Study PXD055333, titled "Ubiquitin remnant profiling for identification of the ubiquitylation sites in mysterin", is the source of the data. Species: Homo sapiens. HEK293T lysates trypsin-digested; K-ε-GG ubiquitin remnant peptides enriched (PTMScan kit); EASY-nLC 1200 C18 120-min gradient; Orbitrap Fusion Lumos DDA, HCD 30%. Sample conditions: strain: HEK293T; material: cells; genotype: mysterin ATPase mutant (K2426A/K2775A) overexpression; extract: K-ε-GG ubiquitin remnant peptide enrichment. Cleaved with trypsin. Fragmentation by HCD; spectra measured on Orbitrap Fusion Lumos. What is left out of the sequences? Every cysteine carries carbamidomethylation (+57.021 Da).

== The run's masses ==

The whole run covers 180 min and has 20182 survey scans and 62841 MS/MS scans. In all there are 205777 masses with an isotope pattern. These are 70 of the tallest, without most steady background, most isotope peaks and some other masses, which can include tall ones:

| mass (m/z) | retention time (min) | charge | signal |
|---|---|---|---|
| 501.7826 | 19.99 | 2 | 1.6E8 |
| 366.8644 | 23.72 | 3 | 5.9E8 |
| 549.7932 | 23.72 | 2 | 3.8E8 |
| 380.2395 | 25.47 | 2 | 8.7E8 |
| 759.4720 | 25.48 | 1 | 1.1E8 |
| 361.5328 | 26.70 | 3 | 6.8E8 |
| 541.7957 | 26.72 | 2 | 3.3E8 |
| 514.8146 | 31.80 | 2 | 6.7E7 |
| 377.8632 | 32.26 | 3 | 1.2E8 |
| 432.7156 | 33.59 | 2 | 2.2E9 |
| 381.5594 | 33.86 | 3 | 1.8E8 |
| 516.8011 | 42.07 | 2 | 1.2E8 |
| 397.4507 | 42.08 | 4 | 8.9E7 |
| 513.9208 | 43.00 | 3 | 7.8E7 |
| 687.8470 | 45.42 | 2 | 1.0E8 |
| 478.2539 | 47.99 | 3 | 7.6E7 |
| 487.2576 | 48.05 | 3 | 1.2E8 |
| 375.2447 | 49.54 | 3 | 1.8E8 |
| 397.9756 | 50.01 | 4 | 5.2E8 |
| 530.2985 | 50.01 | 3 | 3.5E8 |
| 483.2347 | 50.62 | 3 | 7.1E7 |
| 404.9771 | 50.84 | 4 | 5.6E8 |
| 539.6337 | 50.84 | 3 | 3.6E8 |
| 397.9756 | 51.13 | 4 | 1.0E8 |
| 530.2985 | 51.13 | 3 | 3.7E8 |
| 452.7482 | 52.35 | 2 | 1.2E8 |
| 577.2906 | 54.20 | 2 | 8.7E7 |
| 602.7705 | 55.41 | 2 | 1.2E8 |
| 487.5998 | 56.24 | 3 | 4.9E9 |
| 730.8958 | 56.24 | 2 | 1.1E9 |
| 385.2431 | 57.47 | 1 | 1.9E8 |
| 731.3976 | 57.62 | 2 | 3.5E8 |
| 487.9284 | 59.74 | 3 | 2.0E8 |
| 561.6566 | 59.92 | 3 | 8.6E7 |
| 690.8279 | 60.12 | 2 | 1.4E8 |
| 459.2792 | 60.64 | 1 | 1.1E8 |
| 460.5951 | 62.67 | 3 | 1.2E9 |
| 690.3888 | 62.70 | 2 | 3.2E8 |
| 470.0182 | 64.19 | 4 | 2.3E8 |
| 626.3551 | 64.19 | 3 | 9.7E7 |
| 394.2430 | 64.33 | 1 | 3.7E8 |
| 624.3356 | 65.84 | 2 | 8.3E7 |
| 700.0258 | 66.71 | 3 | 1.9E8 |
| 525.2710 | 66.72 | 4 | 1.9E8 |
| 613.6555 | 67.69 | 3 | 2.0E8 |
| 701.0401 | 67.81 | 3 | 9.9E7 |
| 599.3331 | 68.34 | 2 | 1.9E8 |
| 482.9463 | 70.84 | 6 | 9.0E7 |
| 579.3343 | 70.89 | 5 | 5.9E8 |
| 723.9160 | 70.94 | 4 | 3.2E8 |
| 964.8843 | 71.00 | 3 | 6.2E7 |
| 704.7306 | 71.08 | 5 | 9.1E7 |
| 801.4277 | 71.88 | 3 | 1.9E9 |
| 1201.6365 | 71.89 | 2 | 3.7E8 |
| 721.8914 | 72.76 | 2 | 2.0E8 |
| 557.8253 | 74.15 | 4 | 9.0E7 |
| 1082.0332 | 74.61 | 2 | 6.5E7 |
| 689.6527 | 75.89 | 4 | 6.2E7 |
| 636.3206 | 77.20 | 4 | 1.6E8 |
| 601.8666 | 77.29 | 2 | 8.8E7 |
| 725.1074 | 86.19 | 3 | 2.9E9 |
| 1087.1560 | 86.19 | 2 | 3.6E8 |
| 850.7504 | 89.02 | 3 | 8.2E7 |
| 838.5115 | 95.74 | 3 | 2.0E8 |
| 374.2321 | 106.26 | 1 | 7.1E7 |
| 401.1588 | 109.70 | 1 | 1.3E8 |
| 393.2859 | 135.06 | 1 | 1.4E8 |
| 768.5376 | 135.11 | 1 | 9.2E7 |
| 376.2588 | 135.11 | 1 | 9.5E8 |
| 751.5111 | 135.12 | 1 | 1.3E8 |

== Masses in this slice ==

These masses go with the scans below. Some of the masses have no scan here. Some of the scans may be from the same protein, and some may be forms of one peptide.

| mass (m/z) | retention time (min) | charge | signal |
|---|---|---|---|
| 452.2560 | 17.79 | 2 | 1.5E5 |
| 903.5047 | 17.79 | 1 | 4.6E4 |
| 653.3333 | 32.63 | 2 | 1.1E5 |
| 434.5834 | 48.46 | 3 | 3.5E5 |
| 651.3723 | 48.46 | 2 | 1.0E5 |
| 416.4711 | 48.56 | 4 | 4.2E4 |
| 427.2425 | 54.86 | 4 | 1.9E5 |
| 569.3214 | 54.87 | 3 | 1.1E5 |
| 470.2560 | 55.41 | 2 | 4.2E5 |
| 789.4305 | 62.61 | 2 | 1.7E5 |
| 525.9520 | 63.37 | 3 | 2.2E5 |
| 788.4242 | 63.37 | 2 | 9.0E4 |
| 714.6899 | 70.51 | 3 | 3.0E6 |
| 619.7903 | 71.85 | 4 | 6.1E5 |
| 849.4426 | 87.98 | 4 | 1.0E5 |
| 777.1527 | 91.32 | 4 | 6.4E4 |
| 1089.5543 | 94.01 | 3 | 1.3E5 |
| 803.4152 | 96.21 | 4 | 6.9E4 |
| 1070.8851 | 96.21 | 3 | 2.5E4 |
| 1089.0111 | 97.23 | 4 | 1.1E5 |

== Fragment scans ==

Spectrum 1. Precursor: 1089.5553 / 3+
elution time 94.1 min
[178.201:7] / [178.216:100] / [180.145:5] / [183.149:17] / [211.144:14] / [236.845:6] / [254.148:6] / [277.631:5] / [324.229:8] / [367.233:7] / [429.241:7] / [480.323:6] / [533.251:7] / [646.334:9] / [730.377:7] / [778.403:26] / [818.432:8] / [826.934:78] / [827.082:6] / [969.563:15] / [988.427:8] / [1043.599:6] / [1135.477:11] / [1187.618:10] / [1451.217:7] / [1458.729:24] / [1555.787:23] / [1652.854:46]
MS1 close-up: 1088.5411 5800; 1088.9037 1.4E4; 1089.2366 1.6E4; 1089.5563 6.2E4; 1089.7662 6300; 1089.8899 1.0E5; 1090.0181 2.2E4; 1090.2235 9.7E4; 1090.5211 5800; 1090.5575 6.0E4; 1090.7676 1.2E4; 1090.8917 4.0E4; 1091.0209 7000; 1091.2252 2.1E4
Ranking:
#1 GVPIIFADELDDSK[GG]PPPSSSMPLILQEEK (highly likely)
Peak labels: 826.934 is y15++ | 1652.854 is y15+ | 778.403 is y14++ | 1458.729 is y13+ | 1555.787 is y14+ | 183.149 is internal-PI-CO | 969.563 is y8+ | 211.144 is internal-PI | 1187.618 is y10+ | 646.334 is y5+ | 324.229 is internal-PII | 818.432 is y15-NH3++ | 533.251 is y4+ | 367.233 is b4+ | 480.323 is b5+ | 254.148 is b3+

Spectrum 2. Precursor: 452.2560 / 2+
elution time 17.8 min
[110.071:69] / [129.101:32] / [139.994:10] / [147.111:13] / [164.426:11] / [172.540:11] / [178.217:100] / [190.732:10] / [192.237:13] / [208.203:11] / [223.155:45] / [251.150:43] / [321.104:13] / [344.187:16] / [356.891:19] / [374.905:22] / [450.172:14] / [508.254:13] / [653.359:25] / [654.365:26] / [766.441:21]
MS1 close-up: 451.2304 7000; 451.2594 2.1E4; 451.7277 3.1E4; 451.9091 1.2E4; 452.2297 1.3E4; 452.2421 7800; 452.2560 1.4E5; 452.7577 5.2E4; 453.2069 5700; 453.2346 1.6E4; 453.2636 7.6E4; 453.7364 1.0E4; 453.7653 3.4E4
Ranking:
#1 HLYKTNK (highly likely)
Peak labels: 110.071 is immonium H | 223.155 is a2+ | 251.150 is b2+ | 129.101 is y1-H2O+ | 653.359 is y5+ | 766.441 is y6+ | 344.187 is y3-H2O+ | 147.111 is y1+

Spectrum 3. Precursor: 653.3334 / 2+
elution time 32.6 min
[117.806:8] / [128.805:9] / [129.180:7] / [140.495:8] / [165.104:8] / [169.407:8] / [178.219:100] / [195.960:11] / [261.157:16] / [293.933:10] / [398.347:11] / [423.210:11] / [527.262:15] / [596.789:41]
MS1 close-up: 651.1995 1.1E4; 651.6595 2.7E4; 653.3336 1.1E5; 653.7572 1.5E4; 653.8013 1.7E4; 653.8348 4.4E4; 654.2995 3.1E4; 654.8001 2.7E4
Ranking:
#1 IPYK[GG]YEHNK (highly likely)
Peak labels: 596.789 is y8++ | 261.157 is y2+ | 527.262 is y4+

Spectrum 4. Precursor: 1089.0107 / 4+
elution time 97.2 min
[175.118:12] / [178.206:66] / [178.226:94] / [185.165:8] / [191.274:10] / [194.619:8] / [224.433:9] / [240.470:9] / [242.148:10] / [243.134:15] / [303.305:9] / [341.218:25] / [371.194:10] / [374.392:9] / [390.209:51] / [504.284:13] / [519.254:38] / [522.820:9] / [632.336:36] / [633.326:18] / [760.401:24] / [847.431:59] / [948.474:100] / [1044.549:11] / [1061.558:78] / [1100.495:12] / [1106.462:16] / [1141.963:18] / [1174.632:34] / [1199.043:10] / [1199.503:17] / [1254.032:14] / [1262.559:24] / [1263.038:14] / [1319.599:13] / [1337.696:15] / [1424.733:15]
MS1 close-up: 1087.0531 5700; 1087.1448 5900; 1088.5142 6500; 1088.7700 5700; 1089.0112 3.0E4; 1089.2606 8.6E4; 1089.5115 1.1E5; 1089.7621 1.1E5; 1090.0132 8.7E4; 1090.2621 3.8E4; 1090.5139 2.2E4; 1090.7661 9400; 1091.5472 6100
Ranking:
#1 IVQYECEGDTCQEEK[GG]IDALQLEYSYLLTSQLESQR (almost certain)
Peak labels: 948.474 is y8+ | 1061.558 is y9+ | 847.431 is y7+ | 390.209 is y3+ | 519.254 is y4+ | 632.336 is y5+ | 1174.632 is y10+ | 341.218 is b3+ | 760.401 is y6+ | 1262.559 is b20++ | 633.326 is b5+ | 1141.963 is b18++ | 1106.462 is b17++ | 243.134 is internal-LE | 1337.696 is y11+ | 1424.733 is y12+ | 1254.032 is b20-NH3++ | 504.284 is b4+ | 175.118 is y1+ | 1044.549 is y9-NH3+ | 242.148 is internal-LQ | 371.194 is internal-QLE | 185.165 is a2+

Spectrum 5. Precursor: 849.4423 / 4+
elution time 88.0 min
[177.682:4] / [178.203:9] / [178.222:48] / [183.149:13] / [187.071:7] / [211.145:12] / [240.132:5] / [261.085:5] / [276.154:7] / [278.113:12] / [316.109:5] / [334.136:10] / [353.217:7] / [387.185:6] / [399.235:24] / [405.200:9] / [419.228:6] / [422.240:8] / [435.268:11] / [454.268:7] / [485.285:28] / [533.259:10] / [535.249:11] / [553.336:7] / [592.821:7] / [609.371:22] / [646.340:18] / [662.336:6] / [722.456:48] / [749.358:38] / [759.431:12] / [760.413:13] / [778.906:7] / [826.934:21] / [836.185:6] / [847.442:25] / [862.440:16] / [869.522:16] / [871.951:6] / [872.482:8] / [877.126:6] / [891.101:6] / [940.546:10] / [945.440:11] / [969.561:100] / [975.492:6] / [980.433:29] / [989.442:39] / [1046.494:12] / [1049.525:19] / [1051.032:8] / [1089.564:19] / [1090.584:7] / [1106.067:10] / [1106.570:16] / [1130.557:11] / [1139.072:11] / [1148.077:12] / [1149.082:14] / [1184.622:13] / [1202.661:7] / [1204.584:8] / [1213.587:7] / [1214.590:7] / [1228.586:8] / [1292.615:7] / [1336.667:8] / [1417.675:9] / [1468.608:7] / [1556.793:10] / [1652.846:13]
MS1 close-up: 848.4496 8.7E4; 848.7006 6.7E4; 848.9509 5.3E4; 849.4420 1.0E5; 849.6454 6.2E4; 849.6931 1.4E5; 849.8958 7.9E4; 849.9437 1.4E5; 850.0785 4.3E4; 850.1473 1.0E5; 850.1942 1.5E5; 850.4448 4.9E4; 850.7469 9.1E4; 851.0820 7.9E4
Relative to scan 1, this peptide measures about 128.10 Da heavier. The peaks in common include scan 1's y4+, y5+, y8+, y15+ and y15++.
Ranking:
#1 K[GG]GVPIIFADELDDSKPPPSSSMPLILQEEK (almost certain)
Peak labels: 969.561 is y8+ | 722.456 is b6+ | 485.285 is y8++ | 399.235 is b3+ | 609.371 is b5+ | 826.934 is y15++ | 1049.525 is y19++ | 646.340 is y5+ | 869.522 is b7+ | 1106.570 is y20++ iso1 | 183.149 is internal-PI-CO | 1184.622 is b10+ | 1652.846 is y15+ | 1148.077 is b21++ | 211.145 is internal-PI | 759.431 is y6+ | 435.268 is b7++ | 1139.072 is b21-H2O++ | 940.546 is b8+ | 533.259 is y4+ | 1106.067 is y20++ | 405.200 is y3+ | 1204.584 is b22-H2O++ | 1213.587 is b22++ | 276.154 is y2+ | 592.821 is b10++ | 353.217 is b6-NH3++ | 187.071 is internal-AD | 871.951 is b15++ | 387.185 is y3-H2O+ | 240.132 is b4-NH3++

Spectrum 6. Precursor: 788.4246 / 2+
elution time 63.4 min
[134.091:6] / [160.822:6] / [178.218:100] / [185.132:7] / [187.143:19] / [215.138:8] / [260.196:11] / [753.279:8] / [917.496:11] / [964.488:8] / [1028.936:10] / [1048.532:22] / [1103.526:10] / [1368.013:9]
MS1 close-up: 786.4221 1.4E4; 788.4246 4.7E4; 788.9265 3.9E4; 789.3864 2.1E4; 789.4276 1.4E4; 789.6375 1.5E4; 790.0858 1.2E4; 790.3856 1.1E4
Ranking:
#1 TLAK[GG]MVESQDVKI (highly likely)
Peak labels: 1048.532 is y9+ | 187.143 is a2+ | 260.196 is y2+ | 917.496 is y8+ | 215.138 is b2+

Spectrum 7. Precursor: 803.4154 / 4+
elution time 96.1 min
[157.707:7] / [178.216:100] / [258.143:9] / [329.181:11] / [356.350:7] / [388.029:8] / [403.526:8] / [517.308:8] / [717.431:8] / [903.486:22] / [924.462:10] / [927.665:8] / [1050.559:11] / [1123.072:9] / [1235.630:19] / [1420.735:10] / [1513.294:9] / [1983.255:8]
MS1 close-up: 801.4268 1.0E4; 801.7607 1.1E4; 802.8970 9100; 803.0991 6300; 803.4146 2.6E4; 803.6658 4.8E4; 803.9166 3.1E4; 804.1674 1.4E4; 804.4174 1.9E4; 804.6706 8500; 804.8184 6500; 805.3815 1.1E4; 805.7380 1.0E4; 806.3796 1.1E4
Ranking:
#1 SGLAIVSQHDLDQLQADAINAFGESLQK[GG]K (highly likely)
Peak labels: 903.486 is y7+ | 1235.630 is y10+ | 329.181 is b4+ | 1050.559 is y8+ | 258.143 is b3+ | 517.308 is y3+ | 717.431 is y5+

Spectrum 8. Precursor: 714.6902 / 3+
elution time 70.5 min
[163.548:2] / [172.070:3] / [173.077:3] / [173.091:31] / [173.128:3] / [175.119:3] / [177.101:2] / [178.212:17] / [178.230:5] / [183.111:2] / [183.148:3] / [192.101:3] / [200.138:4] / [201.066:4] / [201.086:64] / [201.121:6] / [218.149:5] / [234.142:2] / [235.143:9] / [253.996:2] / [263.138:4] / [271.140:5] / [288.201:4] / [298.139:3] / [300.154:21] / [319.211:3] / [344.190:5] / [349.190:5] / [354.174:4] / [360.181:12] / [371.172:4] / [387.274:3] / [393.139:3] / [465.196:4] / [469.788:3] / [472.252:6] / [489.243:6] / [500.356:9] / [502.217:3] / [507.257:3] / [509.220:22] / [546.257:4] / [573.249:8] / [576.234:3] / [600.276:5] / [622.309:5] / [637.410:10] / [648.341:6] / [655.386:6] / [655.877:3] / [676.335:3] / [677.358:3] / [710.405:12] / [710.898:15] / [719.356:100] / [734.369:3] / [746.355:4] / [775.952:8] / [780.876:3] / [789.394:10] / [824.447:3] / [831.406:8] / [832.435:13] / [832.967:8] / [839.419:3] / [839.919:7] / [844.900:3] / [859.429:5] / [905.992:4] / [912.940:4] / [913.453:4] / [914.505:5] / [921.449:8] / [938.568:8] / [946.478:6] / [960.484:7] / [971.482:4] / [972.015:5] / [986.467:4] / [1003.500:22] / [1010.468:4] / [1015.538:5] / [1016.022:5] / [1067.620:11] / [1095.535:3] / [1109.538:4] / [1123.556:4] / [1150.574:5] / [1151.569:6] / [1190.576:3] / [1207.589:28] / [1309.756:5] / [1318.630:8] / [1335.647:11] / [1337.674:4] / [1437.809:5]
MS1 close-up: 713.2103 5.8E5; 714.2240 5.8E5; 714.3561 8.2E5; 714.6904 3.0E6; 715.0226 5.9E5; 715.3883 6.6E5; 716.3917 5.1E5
Ranking: no confident match

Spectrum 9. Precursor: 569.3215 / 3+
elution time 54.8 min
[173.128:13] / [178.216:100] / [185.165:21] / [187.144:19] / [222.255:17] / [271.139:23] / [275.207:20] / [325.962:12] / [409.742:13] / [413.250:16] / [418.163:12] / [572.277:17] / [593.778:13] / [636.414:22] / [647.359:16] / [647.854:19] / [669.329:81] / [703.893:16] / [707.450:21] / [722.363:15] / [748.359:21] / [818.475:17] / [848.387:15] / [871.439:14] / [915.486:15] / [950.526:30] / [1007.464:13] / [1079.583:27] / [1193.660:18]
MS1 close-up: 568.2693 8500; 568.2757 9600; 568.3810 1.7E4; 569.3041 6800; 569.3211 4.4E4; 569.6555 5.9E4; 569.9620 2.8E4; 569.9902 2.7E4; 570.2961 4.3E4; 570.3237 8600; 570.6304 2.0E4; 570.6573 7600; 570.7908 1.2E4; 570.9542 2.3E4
Ranking:
#1 GK[GG]LTLEDQATFIKK (almost certain)
Peak labels: 950.526 is y8+ | 1079.583 is y9+ | 636.414 is y5+ | 707.450 is y6+ | 275.207 is y2+ | 647.854 is y11++ iso1 | 818.475 is y7-NH3+ | 413.250 is b3+ | 703.893 is y12++ | 647.359 is y11++ | 871.439 is b7+ | 409.742 is y7-NH3++

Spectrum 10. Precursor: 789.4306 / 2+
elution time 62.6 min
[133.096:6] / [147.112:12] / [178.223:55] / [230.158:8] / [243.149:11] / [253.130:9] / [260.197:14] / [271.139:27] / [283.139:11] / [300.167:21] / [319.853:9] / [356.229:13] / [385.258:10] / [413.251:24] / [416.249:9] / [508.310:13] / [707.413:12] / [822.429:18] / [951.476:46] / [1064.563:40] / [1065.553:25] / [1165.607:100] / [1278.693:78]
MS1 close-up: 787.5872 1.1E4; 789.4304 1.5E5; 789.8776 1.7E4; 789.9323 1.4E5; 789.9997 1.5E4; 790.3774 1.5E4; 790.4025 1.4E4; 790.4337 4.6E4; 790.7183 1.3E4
Against scan 9, this peptide measures about 128.10 Da lighter. The peaks in common include that scan's b3+. Moved by the same mass: that scan's y2+ to 147.112 (y1+ here), y5+ to 508.310 (y4+ here), y8+ to 822.429 (y7+ here), y9+ to 951.476 (y8+ here).
Ranking:
#1 GK[GG]LTLEDQATFIK (almost certain)
Peak labels: 1165.607 is y10+ | 1278.693 is y11+ | 951.476 is y8+ | 1064.563 is y9+ | 413.251 is b3+ | 300.167 is b2+ | 822.429 is y7+ | 260.197 is y2+ | 508.310 is y4+ | 356.229 is internal-K[GG]L | 707.413 is y6+ | 147.112 is y1+ | 283.139 is b2-NH3+ | 385.258 is a3+

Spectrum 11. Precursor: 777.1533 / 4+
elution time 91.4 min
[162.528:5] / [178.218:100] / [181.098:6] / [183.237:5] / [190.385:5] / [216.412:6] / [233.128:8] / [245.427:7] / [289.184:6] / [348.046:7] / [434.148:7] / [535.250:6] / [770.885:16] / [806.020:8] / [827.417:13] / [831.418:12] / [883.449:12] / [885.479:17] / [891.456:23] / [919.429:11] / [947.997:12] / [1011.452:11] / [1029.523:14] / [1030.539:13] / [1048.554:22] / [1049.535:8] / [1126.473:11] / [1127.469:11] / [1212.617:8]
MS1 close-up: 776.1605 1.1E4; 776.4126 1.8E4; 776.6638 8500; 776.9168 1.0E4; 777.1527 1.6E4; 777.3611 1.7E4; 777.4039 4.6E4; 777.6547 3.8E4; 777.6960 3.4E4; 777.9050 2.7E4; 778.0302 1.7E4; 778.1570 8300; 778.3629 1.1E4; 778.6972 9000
Ranking:
#1 THLYGSLLYYLQIAQRPDEPDTLEAAK (highly likely)
Peak labels: 891.456 is y16++ | 1048.554 is b9+ | 885.479 is b8+ | 770.885 is y14++ | 1029.523 is y18++ | 1030.539 is b9-H2O+ | 827.417 is y15++ | 947.997 is y17++ | 289.184 is y3+

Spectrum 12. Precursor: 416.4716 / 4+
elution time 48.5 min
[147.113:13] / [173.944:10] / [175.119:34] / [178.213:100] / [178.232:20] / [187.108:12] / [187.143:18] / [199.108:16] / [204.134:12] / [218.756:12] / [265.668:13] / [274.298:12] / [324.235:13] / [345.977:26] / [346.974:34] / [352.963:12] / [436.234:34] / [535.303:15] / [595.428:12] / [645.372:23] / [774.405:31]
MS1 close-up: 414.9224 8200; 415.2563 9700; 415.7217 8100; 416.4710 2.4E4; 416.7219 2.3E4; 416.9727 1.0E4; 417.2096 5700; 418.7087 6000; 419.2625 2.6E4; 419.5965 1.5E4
Ranking: none found

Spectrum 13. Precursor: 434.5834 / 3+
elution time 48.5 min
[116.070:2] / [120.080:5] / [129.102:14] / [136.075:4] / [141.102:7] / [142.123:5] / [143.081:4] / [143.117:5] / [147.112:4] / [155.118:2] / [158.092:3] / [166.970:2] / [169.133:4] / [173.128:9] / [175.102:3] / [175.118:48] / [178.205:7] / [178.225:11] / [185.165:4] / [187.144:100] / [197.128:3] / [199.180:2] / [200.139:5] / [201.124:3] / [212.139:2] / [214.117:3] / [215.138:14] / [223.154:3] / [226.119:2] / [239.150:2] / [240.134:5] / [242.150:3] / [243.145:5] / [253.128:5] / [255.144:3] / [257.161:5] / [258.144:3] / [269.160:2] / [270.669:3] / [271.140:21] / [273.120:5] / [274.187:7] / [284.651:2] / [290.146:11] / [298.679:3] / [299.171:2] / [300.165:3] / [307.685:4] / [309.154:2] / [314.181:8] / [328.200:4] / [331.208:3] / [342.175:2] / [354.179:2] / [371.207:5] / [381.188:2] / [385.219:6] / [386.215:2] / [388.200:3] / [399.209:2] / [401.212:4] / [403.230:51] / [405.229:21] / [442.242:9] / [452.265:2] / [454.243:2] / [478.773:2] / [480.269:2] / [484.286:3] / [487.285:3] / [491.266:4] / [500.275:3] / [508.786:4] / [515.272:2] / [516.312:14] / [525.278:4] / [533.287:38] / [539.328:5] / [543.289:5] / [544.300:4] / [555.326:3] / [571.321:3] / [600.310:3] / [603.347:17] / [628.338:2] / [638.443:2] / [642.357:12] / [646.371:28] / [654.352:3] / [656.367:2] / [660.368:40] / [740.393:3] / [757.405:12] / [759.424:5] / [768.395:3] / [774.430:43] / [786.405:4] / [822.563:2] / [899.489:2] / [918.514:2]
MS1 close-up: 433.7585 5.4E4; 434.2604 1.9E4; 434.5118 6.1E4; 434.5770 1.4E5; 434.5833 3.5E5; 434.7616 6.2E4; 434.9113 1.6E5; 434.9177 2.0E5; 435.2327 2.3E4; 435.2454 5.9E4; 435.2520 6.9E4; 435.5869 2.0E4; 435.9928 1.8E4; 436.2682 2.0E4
Ranking:
#1 TIAK[GG]QIQMVR (almost certain)
Peak labels: 187.144 is a2+ | 175.118 is y1+ | 774.430 is y6+ | 533.287 is y4+ | 646.371 is y5+ | 405.229 is y3+ | 215.138 is b2+ | 757.405 is y6-NH3+ | 442.242 is internal-AK[GG]Q | 314.181 is internal-AK[GG] | 274.187 is y2+ | 257.161 is y2-NH3+ | 544.300 is y8++ | 508.786 is y7++ | 158.092 is y1-NH3+ | 484.286 is internal-K[GG]QI | 197.128 is b2-H2O+ | 500.275 is y7-NH3++ | 555.326 is internal-IAK[GG]Q | 388.200 is y3-NH3+ | 242.150 is internal-QI | 515.272 is y4-H2O+ | 656.367 is b5+

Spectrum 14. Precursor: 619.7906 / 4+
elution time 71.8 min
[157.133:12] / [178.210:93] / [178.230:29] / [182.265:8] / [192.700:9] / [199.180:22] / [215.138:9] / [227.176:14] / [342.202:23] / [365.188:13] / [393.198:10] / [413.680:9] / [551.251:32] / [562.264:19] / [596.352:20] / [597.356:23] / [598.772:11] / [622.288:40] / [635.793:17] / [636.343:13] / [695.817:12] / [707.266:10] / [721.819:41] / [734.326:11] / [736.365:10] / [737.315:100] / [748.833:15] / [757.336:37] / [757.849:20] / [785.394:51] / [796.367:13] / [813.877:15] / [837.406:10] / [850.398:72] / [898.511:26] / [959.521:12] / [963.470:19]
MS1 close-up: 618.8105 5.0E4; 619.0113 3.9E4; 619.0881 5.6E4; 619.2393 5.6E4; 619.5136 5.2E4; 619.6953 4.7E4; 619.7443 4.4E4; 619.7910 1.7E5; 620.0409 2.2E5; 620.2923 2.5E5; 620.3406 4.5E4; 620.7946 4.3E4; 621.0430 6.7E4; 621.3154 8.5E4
Ranking:
#1 HGK[GG]ELGGESNFGDALLDAGESMK (highly likely)
Peak labels: 737.315 is y7+ | 850.398 is y8+ | 721.819 is b13++ | 622.288 is y6+ | 757.336 is b14++ | 551.251 is y5+ | 342.202 is internal-LLD | 199.180 is internal-LL-CO | 963.470 is y9+ | 562.264 is b10++ | 635.793 is b11++ | 813.877 is b15++ | 748.833 is b14-NH3++ | 227.176 is internal-LL | 365.188 is y3+ | 736.365 is b6+

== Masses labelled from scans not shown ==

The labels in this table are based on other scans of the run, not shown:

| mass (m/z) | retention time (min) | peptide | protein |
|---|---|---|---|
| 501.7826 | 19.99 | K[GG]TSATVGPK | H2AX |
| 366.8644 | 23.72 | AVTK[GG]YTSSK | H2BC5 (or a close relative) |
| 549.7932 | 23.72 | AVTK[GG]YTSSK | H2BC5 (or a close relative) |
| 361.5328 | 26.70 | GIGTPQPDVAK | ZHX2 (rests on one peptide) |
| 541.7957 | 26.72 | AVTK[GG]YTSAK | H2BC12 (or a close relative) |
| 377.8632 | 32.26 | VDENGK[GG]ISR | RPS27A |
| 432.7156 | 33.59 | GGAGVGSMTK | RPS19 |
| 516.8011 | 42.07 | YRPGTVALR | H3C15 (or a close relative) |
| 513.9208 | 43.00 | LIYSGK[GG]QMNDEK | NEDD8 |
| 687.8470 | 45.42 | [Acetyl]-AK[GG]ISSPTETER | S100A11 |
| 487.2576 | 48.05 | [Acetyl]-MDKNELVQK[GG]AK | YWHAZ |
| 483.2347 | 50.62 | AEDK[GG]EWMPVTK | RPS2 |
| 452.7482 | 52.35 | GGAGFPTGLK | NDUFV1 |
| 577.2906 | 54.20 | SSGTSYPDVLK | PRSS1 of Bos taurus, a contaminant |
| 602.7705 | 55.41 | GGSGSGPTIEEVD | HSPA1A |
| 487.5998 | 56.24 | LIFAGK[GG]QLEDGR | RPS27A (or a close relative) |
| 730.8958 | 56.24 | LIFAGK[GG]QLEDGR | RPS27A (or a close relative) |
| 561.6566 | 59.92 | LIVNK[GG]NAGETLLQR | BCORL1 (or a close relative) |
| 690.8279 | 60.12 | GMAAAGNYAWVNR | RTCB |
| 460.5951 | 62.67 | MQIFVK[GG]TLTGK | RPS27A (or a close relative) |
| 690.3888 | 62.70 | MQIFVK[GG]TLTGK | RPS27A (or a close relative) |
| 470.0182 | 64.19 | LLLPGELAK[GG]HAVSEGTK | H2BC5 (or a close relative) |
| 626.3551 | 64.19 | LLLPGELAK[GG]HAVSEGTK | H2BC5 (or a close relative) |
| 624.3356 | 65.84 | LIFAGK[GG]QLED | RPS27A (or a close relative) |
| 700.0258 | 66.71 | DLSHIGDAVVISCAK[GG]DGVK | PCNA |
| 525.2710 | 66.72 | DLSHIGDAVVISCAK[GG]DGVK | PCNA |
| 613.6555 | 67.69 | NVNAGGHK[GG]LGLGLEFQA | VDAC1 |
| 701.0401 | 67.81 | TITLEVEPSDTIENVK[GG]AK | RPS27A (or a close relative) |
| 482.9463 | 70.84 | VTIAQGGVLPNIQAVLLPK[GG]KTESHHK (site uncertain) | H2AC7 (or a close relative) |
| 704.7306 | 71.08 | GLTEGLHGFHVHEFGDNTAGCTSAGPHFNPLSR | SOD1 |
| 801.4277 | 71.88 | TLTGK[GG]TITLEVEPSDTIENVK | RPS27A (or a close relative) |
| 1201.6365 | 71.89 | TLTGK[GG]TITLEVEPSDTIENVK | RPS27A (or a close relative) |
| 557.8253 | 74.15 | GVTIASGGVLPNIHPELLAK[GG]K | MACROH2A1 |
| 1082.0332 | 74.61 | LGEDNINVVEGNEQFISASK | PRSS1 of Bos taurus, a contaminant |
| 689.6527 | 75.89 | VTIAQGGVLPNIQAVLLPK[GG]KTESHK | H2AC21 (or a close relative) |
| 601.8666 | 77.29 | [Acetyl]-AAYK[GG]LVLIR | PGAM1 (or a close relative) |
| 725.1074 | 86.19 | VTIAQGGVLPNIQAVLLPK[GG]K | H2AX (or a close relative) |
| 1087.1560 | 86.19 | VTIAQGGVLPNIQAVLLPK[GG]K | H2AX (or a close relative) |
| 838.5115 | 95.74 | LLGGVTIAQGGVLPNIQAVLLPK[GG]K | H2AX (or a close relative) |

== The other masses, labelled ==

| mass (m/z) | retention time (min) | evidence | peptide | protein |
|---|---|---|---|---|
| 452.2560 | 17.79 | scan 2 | HLYKTNK | BRAP |
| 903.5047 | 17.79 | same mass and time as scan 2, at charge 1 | HLYKTNK | BRAP |
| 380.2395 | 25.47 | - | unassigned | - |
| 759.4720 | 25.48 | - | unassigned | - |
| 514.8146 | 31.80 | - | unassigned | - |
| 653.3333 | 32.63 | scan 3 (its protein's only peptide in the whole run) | IPYK[GG]YEHNK | GNAQ (rests on one peptide) |
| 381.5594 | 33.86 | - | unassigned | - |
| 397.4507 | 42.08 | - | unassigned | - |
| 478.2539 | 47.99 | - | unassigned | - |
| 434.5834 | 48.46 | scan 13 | TIAK[GG]QIQMVR | BMPR1A |
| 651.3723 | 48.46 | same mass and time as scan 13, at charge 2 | TIAK[GG]QIQMVR | BMPR1A |
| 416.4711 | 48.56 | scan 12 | unassigned | - |
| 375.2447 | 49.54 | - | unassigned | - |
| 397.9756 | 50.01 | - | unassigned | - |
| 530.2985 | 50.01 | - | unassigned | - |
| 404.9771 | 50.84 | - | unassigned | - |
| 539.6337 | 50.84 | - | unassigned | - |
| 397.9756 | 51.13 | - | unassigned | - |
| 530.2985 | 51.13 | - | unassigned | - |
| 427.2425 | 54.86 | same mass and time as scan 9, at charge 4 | GK[GG]LTLEDQATFIKK | DAG1 |
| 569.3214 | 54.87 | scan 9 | GK[GG]LTLEDQATFIKK | DAG1 |
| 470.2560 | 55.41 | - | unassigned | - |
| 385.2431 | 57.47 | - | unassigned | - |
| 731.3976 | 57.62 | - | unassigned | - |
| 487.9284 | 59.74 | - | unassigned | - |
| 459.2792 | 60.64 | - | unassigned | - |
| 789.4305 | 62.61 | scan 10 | GK[GG]LTLEDQATFIK | DAG1 |
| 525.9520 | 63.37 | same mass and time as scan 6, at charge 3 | TLAK[GG]MVESQDVKI | BMPR1A |
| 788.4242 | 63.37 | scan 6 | TLAK[GG]MVESQDVKI | BMPR1A |
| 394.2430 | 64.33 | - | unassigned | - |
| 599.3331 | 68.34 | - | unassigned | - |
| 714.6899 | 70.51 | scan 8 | unassigned | - |
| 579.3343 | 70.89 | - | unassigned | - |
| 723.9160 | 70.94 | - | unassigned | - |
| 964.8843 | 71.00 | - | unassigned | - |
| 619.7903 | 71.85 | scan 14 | HGK[GG]ELGGESNFGDALLDAGESMK | SH3GL1 |
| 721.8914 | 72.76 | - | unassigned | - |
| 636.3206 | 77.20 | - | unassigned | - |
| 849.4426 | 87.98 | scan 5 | K[GG]GVPIIFADELDDSKPPPSSSMPLILQEEK | DAG1 |
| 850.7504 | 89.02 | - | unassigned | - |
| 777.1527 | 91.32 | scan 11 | THLYGSLLYYLQIAQRPDEPDTLEAAK | NUP205 |
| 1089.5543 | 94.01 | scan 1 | GVPIIFADELDDSK[GG]PPPSSSMPLILQEEK | DAG1 |
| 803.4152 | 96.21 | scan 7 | SGLAIVSQHDLDQLQADAINAFGESLQK[GG]K | NUP205 |
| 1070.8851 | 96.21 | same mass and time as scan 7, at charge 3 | SGLAIVSQHDLDQLQADAINAFGESLQK[GG]K | NUP205 |
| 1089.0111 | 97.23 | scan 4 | IVQYECEGDTCQEEK[GG]IDALQLEYSYLLTSQLESQR | BRAP |
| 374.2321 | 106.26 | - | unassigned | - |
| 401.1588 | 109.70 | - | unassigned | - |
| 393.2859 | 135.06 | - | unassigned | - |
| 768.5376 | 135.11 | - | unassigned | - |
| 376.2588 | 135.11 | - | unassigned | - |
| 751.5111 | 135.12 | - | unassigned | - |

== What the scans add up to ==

- Scans 1, 5, 9 and 10: 4 peptides of Dystroglycan 1 (DAG1, Q14118). These scans cover residues 781-823 of its 895 residues.
- Scans 2 and 4: 2 peptides of BRCA1-associated protein (BRAP, Q7Z569). These scans cover residues 143-149 and 386-420 of its 592 residues.
- Scans 6 and 13: 2 peptides of Bone morphogenetic protein receptor type-1A (BMPR1A, P36894). These scans cover residues 229-238 and 520-532 of its 532 residues.
- Scans 7 and 11: 2 peptides of Nuclear pore complex protein Nup205 (NUP205, Q92621). These scans cover residues 1419-1445 and 1950-1978 of its 2012 residues.